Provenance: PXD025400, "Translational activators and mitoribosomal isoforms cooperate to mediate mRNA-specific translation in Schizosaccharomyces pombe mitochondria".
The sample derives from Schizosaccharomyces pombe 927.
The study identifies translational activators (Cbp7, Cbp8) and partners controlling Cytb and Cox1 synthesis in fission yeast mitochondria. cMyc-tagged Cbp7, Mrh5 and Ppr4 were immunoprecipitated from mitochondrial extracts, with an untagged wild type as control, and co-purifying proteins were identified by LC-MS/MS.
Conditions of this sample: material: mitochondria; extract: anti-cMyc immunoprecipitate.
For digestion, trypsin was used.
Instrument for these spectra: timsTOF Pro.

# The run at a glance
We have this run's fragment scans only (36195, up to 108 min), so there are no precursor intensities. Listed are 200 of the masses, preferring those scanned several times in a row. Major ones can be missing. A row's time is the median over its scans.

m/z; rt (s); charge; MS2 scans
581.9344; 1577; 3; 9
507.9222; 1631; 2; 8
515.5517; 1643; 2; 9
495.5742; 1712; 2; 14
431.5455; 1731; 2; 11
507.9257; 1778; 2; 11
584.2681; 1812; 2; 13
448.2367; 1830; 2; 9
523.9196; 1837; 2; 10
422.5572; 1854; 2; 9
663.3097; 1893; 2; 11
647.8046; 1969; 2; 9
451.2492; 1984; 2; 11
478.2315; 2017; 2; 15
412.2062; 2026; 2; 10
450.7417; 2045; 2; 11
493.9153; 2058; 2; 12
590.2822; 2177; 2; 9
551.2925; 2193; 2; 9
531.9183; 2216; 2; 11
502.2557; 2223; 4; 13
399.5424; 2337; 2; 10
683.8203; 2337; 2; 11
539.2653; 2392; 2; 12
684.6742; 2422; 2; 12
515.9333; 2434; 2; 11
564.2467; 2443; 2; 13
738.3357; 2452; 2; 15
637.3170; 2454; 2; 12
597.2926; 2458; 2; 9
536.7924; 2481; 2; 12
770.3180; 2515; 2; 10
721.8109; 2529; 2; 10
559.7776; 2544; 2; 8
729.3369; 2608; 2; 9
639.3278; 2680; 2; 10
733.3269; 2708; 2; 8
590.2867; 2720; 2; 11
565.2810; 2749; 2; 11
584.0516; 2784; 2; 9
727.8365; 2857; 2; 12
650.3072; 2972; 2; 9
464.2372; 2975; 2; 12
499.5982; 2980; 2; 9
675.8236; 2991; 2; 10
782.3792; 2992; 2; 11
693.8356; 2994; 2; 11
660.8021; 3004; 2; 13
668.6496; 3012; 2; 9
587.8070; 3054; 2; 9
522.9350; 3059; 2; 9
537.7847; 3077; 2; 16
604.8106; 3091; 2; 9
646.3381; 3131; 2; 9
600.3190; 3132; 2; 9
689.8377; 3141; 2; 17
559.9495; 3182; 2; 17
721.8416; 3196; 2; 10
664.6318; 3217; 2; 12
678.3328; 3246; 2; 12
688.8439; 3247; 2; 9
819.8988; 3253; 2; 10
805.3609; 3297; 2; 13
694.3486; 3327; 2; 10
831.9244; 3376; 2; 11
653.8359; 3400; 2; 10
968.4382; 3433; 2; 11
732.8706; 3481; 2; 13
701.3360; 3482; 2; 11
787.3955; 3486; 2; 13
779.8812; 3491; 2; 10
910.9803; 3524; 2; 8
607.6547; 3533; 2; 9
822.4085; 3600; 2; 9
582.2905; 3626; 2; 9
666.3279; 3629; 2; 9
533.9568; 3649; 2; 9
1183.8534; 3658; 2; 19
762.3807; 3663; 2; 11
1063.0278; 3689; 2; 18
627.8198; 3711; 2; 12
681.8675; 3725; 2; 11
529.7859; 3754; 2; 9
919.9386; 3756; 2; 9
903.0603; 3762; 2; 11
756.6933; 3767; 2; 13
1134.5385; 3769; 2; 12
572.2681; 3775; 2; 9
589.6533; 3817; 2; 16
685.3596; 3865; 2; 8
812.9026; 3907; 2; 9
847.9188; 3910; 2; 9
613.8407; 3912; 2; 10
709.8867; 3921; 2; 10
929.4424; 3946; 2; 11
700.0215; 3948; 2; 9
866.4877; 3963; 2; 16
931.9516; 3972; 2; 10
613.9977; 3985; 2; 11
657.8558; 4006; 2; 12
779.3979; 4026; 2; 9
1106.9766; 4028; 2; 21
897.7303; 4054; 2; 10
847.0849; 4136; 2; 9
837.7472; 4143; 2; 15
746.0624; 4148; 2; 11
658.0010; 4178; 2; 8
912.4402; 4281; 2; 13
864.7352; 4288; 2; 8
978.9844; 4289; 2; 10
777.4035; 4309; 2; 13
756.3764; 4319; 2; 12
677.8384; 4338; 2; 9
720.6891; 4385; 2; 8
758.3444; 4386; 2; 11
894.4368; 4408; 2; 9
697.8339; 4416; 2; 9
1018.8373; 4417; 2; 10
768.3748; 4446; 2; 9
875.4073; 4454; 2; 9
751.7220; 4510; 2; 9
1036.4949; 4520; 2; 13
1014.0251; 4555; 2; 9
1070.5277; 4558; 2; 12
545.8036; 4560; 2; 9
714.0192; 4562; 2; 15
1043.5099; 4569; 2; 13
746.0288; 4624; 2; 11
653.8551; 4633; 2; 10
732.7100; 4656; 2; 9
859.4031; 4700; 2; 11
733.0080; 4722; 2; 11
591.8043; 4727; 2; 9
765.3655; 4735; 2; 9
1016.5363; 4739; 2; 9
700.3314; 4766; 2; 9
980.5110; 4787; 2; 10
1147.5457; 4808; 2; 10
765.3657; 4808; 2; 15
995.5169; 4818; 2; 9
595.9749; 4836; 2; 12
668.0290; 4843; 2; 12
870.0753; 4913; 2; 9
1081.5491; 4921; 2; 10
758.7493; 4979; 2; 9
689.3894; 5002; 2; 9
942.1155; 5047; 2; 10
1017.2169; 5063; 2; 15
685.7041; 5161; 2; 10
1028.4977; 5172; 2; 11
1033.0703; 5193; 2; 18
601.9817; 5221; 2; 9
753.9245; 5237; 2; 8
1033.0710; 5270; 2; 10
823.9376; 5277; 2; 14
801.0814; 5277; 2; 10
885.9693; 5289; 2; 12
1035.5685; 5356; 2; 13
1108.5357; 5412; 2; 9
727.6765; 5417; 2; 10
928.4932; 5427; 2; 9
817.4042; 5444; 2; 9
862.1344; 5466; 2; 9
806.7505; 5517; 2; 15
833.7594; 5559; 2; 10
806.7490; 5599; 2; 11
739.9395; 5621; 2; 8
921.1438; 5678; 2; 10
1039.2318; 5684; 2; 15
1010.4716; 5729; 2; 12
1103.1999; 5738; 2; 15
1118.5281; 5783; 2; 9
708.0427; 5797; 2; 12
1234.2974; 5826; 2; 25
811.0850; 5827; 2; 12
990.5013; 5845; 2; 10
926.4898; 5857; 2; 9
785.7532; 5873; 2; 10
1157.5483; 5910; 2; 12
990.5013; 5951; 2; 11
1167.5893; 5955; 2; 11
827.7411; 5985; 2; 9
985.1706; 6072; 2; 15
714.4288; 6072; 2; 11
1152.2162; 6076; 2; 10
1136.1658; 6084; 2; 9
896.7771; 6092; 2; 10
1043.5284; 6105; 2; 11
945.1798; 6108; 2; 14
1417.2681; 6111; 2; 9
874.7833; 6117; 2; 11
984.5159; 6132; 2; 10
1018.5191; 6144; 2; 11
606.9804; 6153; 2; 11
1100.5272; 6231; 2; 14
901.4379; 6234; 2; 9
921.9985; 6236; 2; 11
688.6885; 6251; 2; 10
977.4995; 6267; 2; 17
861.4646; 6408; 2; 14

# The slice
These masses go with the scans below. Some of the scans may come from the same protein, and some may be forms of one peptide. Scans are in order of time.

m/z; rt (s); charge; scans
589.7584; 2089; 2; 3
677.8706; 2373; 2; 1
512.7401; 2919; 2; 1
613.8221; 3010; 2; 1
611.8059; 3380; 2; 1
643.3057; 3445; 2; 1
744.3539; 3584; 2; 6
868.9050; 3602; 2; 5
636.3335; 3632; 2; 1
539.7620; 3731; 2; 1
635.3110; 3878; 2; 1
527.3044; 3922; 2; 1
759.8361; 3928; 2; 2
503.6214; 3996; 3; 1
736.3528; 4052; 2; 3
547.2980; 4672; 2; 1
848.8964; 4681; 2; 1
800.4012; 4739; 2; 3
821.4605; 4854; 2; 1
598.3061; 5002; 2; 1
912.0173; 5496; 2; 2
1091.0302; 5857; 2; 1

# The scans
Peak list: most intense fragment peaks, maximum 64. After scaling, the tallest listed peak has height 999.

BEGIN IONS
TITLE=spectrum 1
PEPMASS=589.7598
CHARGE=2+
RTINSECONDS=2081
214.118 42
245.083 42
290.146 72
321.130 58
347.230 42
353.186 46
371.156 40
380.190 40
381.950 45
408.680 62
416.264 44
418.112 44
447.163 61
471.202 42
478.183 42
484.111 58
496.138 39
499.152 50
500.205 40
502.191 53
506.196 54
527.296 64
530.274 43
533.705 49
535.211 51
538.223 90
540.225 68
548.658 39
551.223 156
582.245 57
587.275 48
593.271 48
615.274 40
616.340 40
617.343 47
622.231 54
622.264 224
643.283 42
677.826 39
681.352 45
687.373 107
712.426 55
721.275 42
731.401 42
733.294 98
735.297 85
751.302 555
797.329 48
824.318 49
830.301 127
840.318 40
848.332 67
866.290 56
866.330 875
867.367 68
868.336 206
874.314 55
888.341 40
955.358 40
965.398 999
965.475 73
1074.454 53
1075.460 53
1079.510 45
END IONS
Top candidate: NVVDEASC[Carbamidomethyl]ER
Match probability: 0.99
Alternatives: -
Peak labels:
551.223	y4
622.264	y5
751.302	y6
866.330	y7
965.398	y8
214.118	b2
447.163	y3-NH3
733.294	y6-H2O
540.225	b5-NH3

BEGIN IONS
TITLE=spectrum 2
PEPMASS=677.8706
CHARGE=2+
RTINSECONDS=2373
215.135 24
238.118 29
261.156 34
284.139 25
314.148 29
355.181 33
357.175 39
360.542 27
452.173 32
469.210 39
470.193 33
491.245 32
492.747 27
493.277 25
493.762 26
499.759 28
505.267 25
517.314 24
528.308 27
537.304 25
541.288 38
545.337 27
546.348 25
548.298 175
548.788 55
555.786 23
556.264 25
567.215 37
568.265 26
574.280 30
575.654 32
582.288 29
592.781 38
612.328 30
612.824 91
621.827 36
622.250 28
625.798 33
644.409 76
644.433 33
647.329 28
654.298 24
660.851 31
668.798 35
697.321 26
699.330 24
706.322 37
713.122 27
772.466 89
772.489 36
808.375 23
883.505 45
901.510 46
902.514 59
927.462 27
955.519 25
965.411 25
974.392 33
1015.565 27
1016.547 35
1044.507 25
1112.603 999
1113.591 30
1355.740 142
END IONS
Top candidate: LEPNEQVELRK
Match probability: 0.99
Alternatives: -
Peak labels:
545.337	y4
644.409	y5
772.466	y6
901.510	y7
1112.603	y9
528.308	y4-NH3
883.505	y7-H2O
548.298	y9-NH3^2
612.328	y10-H2O^2
357.175	EQV internal

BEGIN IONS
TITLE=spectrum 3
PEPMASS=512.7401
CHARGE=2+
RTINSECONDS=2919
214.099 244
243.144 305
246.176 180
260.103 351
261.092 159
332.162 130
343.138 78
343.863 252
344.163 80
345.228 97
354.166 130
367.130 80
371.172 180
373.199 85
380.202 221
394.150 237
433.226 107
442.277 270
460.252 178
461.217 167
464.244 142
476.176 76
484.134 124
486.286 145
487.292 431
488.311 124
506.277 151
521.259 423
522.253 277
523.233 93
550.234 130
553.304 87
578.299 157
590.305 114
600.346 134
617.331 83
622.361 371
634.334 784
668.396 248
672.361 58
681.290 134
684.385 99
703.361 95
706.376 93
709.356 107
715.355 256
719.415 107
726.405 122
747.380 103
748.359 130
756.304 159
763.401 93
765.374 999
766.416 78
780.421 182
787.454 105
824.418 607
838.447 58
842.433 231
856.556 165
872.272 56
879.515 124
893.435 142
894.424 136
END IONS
Top candidate: MQMISQMR
Match probability: 0.98
Alternatives: -
Peak labels:
634.334	y5
765.374	y6
893.435	y7
260.103	b2
748.359	y6-NH3
332.162	MIS internal

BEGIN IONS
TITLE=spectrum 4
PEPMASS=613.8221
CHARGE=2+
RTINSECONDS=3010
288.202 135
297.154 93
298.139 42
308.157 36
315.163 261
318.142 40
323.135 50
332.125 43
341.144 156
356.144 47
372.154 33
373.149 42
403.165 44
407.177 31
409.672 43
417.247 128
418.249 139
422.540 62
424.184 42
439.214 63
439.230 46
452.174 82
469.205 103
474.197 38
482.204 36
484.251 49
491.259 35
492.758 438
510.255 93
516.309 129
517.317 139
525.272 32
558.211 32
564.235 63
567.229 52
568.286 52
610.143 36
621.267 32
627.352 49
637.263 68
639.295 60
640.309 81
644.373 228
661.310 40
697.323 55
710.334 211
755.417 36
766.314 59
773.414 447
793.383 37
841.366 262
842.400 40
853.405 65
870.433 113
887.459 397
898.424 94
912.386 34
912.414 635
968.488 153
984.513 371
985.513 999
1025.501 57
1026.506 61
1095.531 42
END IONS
Compared with scan 2, the neutral mass is about 128.10 Da lighter. Moved by the same mass: that scan's y4 to 417.247 (y3 here), y5 to 516.309 (y4 here), y6 to 644.373 (y5 here), y7 to 773.414 (y6 here), y9 to 984.513 (y8 here).
Top candidate: LEPNEQVELR
Match probability: 0.99
Alternatives: -
Peak labels:
288.202	y2
417.247	y3
516.309	y4
644.373	y5
773.414	y6
887.459	y7
984.513	y8
492.758	y8^2
627.352	y5-NH3
870.433	y7-NH3
484.251	y8-NH3^2
1095.531	y9-H2O
793.383	b7-NH3
323.135	EPN-H2O internal
341.144	EPN internal
469.205	PNEQ internal
Probable co-eluting peptide: NSIAMAEAYEK/2 at m/z 613.79, with y4 510.255, y5 639.295, y6 710.334, y8 912.414, y9 1025.501

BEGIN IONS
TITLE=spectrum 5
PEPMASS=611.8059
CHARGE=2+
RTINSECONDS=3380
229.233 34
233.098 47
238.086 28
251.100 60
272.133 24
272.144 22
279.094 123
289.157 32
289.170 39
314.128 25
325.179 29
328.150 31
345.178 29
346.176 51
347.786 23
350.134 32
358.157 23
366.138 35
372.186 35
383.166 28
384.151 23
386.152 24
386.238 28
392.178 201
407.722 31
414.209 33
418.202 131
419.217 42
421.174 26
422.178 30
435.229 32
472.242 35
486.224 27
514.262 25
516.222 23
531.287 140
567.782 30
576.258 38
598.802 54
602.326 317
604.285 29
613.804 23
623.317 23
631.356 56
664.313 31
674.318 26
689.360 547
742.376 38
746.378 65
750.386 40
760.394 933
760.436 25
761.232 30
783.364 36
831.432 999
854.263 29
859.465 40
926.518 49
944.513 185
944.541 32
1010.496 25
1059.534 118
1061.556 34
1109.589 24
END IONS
Top candidate: YDIAASAIENR
Match probability: 0.99
Alternatives: -
Peak labels:
289.157	y2
418.202	y3
531.287	y4
602.326	y5
689.360	y6
345.178	y6^2
760.394	y7
831.432	y8
944.513	y9
1059.534	y10
279.094	b2
392.178	b3
272.133	y2-NH3
514.262	y4-NH3
742.376	y7-H2O
372.186	y7-NH3^2
926.518	y9-H2O
674.318	b7-H2O
251.100	a2

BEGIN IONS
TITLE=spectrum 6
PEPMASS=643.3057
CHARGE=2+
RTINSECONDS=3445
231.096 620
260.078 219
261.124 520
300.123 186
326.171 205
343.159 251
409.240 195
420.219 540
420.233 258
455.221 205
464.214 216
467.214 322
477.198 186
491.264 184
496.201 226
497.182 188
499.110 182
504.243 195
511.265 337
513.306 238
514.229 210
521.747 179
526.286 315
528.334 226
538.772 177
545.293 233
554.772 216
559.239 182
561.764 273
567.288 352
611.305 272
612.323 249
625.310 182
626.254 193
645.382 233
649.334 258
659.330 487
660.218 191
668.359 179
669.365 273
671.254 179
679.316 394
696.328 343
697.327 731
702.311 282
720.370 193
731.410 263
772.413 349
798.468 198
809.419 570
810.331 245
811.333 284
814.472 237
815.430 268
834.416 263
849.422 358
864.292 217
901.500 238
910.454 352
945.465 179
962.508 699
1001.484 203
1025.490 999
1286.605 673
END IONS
Top candidate: LM[Oxidation]DTIEFSSAR
Match probability: 0.99
Alternatives: -
Peak labels:
420.219	y4
567.288	y5
696.328	y6
809.419	y7
910.454	y8
1025.490	y9
261.124	b2
477.198	b4
679.316	y6-NH3
504.243	y9-H2O^2
526.286	b5-CH4SO
611.305	precursor-CH4SO^2

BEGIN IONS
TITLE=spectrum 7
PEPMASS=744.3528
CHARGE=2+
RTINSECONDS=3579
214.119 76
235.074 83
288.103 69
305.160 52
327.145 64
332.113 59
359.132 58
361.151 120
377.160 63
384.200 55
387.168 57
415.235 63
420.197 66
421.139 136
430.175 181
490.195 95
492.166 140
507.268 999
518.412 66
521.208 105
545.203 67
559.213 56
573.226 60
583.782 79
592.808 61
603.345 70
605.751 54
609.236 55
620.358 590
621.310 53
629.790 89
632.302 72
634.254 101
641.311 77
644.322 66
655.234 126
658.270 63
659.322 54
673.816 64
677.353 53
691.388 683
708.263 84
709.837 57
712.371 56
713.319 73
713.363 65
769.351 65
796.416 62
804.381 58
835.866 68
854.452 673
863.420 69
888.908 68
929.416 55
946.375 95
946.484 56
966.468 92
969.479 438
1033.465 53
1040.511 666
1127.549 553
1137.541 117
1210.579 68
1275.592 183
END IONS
Top candidate: AAAM[Oxidation]SADYAIGQFR
Match probability: 0.99
Alternatives: -
Peak labels:
507.268	y4
620.358	y5
691.388	y6
854.452	y7
969.479	y8
1040.511	y9
1127.549	y10
214.119	b3
361.151	b4
634.254	b7
305.160	y2-NH3
1210.579	y11-CH4SO
430.175	b5-H2O
235.074	M[Oxidation]S internal
421.139	M[Oxidation]SAD internal

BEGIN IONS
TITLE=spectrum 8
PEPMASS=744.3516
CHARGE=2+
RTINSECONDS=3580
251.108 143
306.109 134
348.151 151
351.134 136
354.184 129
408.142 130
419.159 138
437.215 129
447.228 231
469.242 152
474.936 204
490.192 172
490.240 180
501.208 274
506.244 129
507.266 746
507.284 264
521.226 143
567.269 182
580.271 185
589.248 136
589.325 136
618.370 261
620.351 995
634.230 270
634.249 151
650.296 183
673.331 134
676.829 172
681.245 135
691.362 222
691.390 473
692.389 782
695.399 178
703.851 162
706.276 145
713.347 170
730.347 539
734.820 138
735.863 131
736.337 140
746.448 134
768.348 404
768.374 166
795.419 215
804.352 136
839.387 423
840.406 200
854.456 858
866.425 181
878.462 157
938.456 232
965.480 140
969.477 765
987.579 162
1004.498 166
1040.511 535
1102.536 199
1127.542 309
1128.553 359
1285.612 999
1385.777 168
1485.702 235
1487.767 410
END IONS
Same precursor as scan 7 and at about the same time. Recurring here: that scan's b7, y4, y5, y6, y7, y8, y9 and y10.
Top candidate: AAAM[Oxidation]SADYAIGQFR
Match probability: 0.99
Alternatives: -
Peak labels:
507.266	y4
620.351	y5
691.390	y6
854.456	y7
969.477	y8
1040.511	y9
1127.542	y10
634.249	b7
490.240	y4-NH3
501.208	b6-H2O
804.352	b9-CH4SO
306.109	AM[Oxidation]S internal
1128.553	y10+i

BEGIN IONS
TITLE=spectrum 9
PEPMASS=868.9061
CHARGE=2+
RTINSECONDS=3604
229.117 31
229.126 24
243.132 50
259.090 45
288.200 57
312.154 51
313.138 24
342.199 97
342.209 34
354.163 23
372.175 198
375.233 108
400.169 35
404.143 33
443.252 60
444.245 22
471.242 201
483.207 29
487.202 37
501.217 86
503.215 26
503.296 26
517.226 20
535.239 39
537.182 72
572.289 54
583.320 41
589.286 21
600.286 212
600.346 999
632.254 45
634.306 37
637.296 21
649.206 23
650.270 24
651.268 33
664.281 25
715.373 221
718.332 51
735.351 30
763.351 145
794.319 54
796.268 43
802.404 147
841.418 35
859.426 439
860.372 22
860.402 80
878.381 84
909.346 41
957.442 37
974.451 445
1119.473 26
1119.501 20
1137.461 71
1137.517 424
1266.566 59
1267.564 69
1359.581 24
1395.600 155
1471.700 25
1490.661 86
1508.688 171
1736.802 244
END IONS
Top candidate: VELEEYDGSDPQSLR
Match probability: 0.99
Alternatives: -
Peak labels:
288.200	y2
375.233	y3
503.296	y4
600.346	y5
715.373	y6
802.404	y7
859.426	y8
974.451	y9
1137.517	y10
1266.566	y11
1395.600	y12
1508.688	y13
229.117	b2
342.199	b3
471.242	b4
600.286	b5
763.351	b6
878.381	b7
1137.461	b10
583.320	y5-NH3
841.418	y8-H2O
1119.501	y10-H2O
1490.661	y13-H2O
860.372	b7-H2O
443.252	a4
572.289	a5
735.351	a6
1736.802	precursor
243.132	EL internal
259.090	EE internal
354.163	ELE-H2O internal
372.175	ELE internal
501.217	ELEE internal
535.239	LEEY internal
537.182	EEYD internal
1267.564	y11+i

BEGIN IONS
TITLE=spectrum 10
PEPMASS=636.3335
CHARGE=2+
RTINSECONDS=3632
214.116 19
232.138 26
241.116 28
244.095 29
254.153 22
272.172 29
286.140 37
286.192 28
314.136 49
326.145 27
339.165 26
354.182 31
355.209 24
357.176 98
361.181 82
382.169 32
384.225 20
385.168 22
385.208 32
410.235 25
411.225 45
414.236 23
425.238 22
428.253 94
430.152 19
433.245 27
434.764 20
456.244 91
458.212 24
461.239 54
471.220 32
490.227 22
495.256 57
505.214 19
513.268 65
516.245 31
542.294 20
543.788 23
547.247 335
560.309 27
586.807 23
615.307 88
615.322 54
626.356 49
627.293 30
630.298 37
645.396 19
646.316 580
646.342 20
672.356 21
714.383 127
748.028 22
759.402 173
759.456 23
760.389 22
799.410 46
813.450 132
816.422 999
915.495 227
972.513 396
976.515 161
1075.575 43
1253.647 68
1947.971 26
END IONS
Top candidate: ADIGVGIVGEEGR
Match probability: 0.99
Alternatives: -
Peak labels:
232.138	y2
361.181	y3
490.227	y4
547.247	y5
646.316	y6
759.402	y7
816.422	y8
915.495	y9
972.513	y10
357.176	b4
456.244	b5
513.268	b6
626.356	b7
339.165	b4-H2O
495.256	b6-H2O
428.253	a5
286.140	DIG internal
385.208	DIGV internal

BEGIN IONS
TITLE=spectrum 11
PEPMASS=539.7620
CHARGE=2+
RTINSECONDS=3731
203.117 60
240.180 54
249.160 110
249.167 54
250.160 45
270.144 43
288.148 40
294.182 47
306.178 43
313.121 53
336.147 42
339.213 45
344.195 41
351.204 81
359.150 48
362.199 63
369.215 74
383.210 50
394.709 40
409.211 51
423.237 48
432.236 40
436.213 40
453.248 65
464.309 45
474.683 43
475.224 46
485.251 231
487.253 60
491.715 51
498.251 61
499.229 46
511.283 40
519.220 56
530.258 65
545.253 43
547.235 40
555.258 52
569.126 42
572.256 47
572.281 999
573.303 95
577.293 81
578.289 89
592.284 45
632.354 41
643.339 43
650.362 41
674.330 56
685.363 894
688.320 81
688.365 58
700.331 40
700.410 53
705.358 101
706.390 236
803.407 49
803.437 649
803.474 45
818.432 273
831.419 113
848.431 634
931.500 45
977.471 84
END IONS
Top candidate: TEYISYFR
Match probability: 0.99
Alternatives: -
Peak labels:
485.251	y3
572.281	y4
685.363	y5
848.431	y6
977.471	y7
555.258	y4-NH3

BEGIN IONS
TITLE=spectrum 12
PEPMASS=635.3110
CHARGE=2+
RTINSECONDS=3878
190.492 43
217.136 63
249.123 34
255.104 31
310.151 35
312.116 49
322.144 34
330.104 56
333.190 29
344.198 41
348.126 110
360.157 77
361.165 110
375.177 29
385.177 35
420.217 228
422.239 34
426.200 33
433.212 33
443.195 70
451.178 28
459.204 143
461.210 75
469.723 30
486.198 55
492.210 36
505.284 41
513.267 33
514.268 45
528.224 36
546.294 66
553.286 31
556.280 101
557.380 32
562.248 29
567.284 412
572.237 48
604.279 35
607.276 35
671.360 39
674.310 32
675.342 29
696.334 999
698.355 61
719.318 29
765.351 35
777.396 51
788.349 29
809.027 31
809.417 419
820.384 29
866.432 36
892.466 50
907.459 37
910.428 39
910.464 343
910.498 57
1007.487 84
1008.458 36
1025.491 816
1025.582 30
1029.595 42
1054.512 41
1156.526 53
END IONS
Compared with scan 6, this peptide measures about 15.99 Da lighter. Shared peaks include scan 6's y4, y5, y6, y7, y8 and y9. Shifted by that mass: that scan's b4 to 461.210.
Top candidate: LMDTIEFSSAR
Match probability: 0.99
Alternatives: -
Peak labels:
333.190	y3
420.217	y4
567.284	y5
696.334	y6
809.417	y7
910.464	y8
1025.491	y9
1156.526	y10
360.157	b3
461.210	b4
892.466	y8-H2O
1007.487	y9-H2O
1008.458	y9-NH3
443.195	b4-H2O
556.280	b5-H2O
217.136	a2
433.212	a4
348.126	MDT internal

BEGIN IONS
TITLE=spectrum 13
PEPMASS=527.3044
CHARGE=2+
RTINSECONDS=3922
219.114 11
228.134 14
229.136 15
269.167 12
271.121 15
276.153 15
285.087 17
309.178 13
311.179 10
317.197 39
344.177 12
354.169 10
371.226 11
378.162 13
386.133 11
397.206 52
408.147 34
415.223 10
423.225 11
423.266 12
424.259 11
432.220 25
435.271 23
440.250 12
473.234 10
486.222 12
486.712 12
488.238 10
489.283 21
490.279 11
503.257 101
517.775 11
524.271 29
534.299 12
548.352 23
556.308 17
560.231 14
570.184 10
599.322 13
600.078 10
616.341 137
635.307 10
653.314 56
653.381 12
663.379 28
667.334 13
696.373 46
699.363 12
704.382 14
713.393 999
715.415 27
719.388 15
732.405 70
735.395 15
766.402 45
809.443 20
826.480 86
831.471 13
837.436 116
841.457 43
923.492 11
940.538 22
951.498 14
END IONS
Top candidate: LNIPLADAAR
Match probability: 0.99
Alternatives: -
Peak labels:
317.197	y3
432.220	y4
503.257	y5
616.341	y6
713.393	y7
826.480	y8
228.134	b2
599.322	y6-NH3
696.373	y7-NH3
809.443	y8-NH3
923.492	y9-NH3
397.206	PLAD internal

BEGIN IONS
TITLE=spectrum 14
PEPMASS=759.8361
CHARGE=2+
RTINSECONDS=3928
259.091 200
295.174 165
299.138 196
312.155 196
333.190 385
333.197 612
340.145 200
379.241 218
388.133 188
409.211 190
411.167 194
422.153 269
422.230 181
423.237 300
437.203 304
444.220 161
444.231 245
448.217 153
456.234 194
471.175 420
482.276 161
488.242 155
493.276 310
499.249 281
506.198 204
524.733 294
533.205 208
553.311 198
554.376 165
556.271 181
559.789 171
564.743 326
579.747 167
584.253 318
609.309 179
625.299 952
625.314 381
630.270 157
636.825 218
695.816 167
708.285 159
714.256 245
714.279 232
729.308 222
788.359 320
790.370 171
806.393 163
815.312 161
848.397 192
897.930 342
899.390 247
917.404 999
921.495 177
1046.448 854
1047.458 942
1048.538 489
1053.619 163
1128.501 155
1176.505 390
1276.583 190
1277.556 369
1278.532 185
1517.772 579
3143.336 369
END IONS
Top candidate: ELTEEEYYEWK
Match probability: 0.99
Alternatives: -
Peak labels:
333.190	y2
625.299	y4
788.359	y5
917.404	y6
1046.448	y7
444.220	y3-H2O
899.390	y6-H2O
584.253	b5-H2O
388.133	EEE internal
422.153	EEY internal
1047.458	y7+i

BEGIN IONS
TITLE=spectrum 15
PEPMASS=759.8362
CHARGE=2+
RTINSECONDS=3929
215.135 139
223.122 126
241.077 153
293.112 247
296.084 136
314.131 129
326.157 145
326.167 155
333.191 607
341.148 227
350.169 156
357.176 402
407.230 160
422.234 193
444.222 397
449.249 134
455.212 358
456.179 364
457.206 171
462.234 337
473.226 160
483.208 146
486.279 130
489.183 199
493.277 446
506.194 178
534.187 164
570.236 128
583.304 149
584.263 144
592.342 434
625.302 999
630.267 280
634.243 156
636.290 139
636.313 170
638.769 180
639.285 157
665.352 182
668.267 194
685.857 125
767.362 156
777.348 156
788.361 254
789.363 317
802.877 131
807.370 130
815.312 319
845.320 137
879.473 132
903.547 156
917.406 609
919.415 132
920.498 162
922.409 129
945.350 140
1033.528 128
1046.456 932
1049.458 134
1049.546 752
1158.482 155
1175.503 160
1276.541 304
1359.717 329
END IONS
Same precursor as scan 14 and at about the same time. Shared peaks include scan 14's y2, y4, y5, y6 and y7.
Top candidate: ELTEEEYYEWK
Match probability: 0.99
Alternatives: -
Peak labels:
333.191	y2
462.234	y3
625.302	y4
788.361	y5
917.406	y6
1046.456	y7
1175.503	y8
1276.541	y9
638.769	y9^2
473.226	b4
444.222	y3-H2O
1158.482	y8-NH3
630.267	y9-NH3^2
326.167	b3-H2O
455.212	b4-H2O
584.263	b5-H2O
215.135	a2
456.179	EYY internal
489.183	TEEE internal

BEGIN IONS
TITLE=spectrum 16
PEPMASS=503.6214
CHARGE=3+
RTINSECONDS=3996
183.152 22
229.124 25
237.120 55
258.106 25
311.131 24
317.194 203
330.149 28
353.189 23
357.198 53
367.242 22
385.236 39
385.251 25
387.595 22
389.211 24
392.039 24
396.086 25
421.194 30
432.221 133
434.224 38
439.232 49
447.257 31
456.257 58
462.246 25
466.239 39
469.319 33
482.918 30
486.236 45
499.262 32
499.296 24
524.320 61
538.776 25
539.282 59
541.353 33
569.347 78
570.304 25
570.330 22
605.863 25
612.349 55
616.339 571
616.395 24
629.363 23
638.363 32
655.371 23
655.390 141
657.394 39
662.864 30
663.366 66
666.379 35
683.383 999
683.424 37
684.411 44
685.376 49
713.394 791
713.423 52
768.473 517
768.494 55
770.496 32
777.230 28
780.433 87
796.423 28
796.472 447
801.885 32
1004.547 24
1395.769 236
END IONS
Against scan 13, the neutral mass is about 455.25 Da heavier. Shared peaks include scan 13's y3, y4, y6 and y7. Shifted by that mass: scan 13's b2 to 683.383 (b6 here).
Top candidate: LADRLNIPLADAAR
Match probability: 0.99
Alternatives: -
Peak labels:
317.194	y3
432.221	y4
616.339	y6
713.394	y7
357.198	y7^2
662.864	y12^2
1395.769	y13
456.257	b4
569.347	b5
683.383	b6
796.472	b7
447.257	b8^2
486.236	y5-NH3
462.246	y9-NH3^2
439.232	b4-NH3
655.390	a6
768.473	a7
499.262	DRLN internal
539.282	PLADAA internal

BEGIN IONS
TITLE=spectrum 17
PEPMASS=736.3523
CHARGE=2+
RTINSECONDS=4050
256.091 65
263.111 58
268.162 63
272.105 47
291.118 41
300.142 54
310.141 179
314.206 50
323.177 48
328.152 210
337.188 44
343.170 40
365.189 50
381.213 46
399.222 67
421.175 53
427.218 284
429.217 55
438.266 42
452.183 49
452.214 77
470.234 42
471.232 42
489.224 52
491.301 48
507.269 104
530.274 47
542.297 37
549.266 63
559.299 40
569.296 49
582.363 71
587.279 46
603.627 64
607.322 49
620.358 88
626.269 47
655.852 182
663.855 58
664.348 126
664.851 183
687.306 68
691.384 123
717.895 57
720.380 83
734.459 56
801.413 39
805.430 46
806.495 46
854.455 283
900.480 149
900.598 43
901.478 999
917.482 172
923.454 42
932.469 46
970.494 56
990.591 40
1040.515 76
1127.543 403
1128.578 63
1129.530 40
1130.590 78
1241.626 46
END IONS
Compared with scan 8, this peptide measures about 16.00 Da lighter. Recurring here: scan 8's y4, y5, y6, y7, y9 and y10.
Top candidate: AAAMSADYAIGQFR
Match probability: 0.90
Alternatives: -
Peak labels:
507.269	y4
620.358	y5
691.384	y6
854.455	y7
1040.515	y9
1127.543	y10

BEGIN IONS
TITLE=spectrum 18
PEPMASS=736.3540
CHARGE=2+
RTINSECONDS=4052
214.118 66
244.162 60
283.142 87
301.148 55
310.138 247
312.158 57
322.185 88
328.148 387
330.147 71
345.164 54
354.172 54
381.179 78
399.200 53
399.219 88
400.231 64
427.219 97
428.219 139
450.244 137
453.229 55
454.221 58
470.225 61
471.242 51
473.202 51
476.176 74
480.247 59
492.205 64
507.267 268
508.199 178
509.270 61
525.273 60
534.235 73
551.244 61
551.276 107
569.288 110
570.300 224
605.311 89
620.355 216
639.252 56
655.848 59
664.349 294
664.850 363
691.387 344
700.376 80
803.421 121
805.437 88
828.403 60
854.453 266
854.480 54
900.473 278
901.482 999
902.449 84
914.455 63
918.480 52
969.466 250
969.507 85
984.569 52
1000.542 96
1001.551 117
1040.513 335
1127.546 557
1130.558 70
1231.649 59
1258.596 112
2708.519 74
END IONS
Same precursor as scan 17 and at about the same time. Recurring here: that scan's y4, y5, y6, y7, y9 and y10.
Top candidate: AAAMSADYAIGQFR
Match probability: 0.99
Alternatives: -
Peak labels:
322.185	y2
450.244	y3
507.267	y4
620.355	y5
691.387	y6
854.453	y7
969.466	y8
1040.513	y9
1127.546	y10
1258.596	y11
214.118	b3
345.164	b4

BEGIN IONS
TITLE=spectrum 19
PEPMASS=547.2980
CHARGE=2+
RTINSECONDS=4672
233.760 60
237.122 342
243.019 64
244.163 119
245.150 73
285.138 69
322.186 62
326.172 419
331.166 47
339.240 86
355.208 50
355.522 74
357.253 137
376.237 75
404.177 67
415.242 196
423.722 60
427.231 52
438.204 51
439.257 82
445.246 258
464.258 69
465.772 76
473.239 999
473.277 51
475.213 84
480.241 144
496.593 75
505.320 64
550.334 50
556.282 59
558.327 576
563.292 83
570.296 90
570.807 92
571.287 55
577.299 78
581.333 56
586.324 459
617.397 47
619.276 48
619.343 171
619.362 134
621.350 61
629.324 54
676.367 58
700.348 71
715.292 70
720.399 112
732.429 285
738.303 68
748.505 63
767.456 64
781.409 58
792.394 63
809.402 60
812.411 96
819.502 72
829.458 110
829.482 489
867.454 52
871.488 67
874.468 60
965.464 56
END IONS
Top candidate: YTPIDFIPK
Match probability: 0.99
Alternatives: -
Peak labels:
244.163	y2
357.253	y3
619.343	y5
732.429	y6
829.482	y7
415.242	y7^2
465.772	y8^2
339.240	y3-H2O
237.122	a2
326.172	PID internal
473.239	PIDF internal
586.324	PIDFI internal

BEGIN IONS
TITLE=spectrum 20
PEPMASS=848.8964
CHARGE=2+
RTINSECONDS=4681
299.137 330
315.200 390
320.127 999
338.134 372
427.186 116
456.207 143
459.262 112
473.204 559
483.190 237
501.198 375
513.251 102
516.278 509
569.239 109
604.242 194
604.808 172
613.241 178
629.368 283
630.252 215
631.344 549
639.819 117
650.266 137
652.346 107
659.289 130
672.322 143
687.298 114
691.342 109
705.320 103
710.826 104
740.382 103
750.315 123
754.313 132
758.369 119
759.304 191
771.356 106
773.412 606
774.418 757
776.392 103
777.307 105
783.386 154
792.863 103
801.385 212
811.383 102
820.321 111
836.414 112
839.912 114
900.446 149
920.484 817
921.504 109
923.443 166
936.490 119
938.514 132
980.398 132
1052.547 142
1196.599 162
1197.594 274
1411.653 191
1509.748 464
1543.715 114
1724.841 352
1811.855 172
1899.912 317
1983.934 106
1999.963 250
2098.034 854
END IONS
Top candidate: SSYYFEFGSIGGSPAK
Match probability: 0.99
Alternatives: -
Peak labels:
315.200	y3
459.262	y5
516.278	y6
629.368	y7
773.412	y9
920.484	y10
1196.599	y12
338.134	b3
501.198	b4
777.307	b6
320.127	b3-H2O
483.190	b4-H2O
630.252	b5-H2O
759.304	b6-H2O
473.204	a4
299.137	GGSP internal

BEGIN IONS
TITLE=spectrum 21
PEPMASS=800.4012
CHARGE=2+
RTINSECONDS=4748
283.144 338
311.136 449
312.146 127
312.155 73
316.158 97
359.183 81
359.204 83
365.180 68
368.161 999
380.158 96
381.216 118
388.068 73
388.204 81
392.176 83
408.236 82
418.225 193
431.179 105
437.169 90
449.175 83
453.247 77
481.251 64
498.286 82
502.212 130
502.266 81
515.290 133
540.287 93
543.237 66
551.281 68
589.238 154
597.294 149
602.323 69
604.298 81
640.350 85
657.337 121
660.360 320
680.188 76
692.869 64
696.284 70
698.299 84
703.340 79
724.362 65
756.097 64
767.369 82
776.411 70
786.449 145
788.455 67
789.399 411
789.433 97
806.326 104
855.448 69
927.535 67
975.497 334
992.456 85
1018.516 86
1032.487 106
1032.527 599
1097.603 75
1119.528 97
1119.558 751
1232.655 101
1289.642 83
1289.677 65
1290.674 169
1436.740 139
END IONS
Top candidate: YFGLSGSVEELEAAK
Match probability: 0.99
Alternatives: -
Peak labels:
418.225	y4
660.360	y6
789.399	y7
975.497	y9
1032.527	y10
1119.558	y11
1232.655	y12
1289.642	y13
1436.740	y14
311.136	b2
368.161	b3
481.251	b4
551.281	y11-H2O^2
283.144	a2

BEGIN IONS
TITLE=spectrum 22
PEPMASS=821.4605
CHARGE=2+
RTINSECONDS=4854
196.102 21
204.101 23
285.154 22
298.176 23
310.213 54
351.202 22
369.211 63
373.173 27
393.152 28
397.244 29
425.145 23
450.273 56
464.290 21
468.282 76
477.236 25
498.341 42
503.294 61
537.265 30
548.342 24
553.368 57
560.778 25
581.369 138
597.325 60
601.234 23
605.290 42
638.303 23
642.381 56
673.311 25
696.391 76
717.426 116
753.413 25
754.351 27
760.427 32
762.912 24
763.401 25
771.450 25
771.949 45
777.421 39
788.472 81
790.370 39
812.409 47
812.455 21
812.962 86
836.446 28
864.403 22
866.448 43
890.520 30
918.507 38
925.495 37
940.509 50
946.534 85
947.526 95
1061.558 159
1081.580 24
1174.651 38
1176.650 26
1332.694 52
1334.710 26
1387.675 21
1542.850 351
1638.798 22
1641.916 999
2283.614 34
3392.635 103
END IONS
Top candidate: VPLSALDGTATILQSR
Match probability: 0.99
Alternatives: -
Peak labels:
503.294	y4
717.426	y6
788.472	y7
946.534	y9
1061.558	y10
1174.651	y11
1542.850	y15
310.213	b3
397.244	b4
468.282	b5
581.369	b6
696.391	b7
753.413	b8
925.495	b10
450.273	b5-H2O
836.446	b9-H2O
553.368	a6
812.455	precursor-H2O^2
1641.916	precursor
298.176	PLS internal
369.211	PLSA internal
597.325	PLSALD internal

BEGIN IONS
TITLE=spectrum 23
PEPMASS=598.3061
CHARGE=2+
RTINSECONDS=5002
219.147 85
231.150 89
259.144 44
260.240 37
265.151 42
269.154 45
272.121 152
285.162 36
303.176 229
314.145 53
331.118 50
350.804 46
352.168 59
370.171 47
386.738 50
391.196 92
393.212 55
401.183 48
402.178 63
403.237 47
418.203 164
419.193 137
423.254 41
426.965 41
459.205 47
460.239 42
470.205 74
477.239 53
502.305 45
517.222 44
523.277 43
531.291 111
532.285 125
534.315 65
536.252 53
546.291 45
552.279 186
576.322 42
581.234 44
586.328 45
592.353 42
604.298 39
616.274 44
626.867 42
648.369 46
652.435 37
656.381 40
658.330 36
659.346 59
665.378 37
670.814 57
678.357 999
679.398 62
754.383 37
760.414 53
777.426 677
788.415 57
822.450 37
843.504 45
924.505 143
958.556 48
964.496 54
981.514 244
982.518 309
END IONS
Top candidate: DVGFVFLDQR
Match probability: 0.99
Alternatives: -
Peak labels:
303.176	y2
418.203	y3
531.291	y4
678.357	y5
777.426	y6
924.505	y7
981.514	y8
272.121	b3
419.193	b4
964.496	y8-NH3
532.285	y9-NH3^2
401.183	b4-H2O
760.414	b7-H2O
391.196	a4
403.237	VGFV internal

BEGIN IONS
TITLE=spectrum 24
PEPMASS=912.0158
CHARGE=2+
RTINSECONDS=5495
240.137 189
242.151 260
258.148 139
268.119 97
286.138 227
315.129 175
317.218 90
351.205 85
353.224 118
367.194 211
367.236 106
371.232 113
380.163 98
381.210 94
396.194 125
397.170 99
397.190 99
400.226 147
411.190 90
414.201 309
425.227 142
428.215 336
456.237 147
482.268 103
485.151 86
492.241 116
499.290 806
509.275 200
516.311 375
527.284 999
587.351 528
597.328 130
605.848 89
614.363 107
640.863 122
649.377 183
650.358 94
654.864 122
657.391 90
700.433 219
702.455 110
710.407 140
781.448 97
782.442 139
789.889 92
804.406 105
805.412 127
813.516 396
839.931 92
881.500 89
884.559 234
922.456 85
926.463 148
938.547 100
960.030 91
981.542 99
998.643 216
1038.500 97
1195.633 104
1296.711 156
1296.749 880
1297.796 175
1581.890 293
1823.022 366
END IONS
Top candidate: LQEGVPDSIALLAQAGIK
Match probability: 0.99
Alternatives: -
Peak labels:
317.218	y3
516.311	y5
587.351	y6
700.433	y7
813.516	y8
884.559	y9
1296.749	y13
1581.890	y16
242.151	b2
428.215	b4
527.284	b5
371.232	y4-NH3
499.290	y5-NH3
782.442	y16-H2O^2
411.190	b4-NH3
509.275	b5-H2O
922.456	b9-NH3
1823.022	precursor
286.138	EGV internal
315.129	QEG internal
414.201	QEGV internal
597.328	PDSIAL internal

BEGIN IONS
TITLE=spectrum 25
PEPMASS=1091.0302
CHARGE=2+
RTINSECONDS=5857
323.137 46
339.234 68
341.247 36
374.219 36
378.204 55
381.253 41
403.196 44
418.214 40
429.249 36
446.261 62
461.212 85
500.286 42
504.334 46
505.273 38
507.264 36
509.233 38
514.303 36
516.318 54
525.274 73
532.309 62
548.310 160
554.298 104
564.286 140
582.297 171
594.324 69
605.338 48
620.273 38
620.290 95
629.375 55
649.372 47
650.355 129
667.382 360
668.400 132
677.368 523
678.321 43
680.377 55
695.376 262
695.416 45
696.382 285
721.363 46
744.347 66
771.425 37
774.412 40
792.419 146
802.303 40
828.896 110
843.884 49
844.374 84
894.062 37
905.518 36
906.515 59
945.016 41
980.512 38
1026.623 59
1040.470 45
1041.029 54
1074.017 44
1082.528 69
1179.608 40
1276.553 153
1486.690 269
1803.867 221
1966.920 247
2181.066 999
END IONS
Top candidate: TLYFGLPLPDSELDDTGEAK
Match probability: 0.90
Alternatives: -
Peak labels:
620.290	y6
1276.553	y12
1486.690	y14
828.896	y16^2
1803.867	y17
1966.920	y18
378.204	b3
525.274	b4
582.297	b5
695.376	b6
792.419	b7
905.518	b8
507.264	b4-H2O
564.286	b5-H2O
677.368	b6-H2O
774.412	b7-H2O
554.298	a5
667.382	a6
1082.528	precursor-NH3^2
2181.066	precursor

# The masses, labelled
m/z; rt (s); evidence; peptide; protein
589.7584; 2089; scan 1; NVVDEASC[Carbamidomethyl]ER; dnf2
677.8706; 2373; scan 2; LEPNEQVELRK; dnf2
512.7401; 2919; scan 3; MQMISQMR; dnf2
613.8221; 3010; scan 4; LEPNEQVELR; dnf2
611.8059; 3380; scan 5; YDIAASAIENR; dnf2
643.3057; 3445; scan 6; LM[Oxidation]DTIEFSSAR; dnf2
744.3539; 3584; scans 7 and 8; AAAM[Oxidation]SADYAIGQFR; dnf2
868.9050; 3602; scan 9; VELEEYDGSDPQSLR; dnf2
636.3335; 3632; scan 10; ADIGVGIVGEEGR; dnf2
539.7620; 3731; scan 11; TEYISYFR; dnf2
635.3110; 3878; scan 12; LMDTIEFSSAR; dnf2
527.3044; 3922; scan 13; LNIPLADAAR; dnf2
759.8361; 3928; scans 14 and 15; ELTEEEYYEWK; dnf2
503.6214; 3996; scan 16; LADRLNIPLADAAR; dnf2
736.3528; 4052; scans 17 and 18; AAAMSADYAIGQFR; dnf2
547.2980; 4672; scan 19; YTPIDFIPK; dnf2
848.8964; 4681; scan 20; SSYYFEFGSIGGSPAK; dnf2
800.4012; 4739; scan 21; YFGLSGSVEELEAAK; dnf2
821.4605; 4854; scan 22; VPLSALDGTATILQSR; dnf2
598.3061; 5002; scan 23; DVGFVFLDQR; dnf2
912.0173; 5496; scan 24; LQEGVPDSIALLAQAGIK; dnf2
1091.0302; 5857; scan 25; TLYFGLPLPDSELDDTGEAK; dnf2

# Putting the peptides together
- Scans 1, 2, 3, 4, 5, 6, 7, 8, 9, 10, 11, 12, 13, 14, 15, 16, 17, 18, 19, 20, 21, 22, 23, 24 and 25: 20 peptides of Phospholipid-transporting ATPase dnf2 (dnf2, Q09891). These scans cover residues 27-55, 63-82, 95-103, 185-192, 257-272, 351-360, 483-498, 626-633, 709-718, 735-745, 774-784, 807-817, 820-830, 857-874, 927-941 and 1023-1049 of its 1402 residues.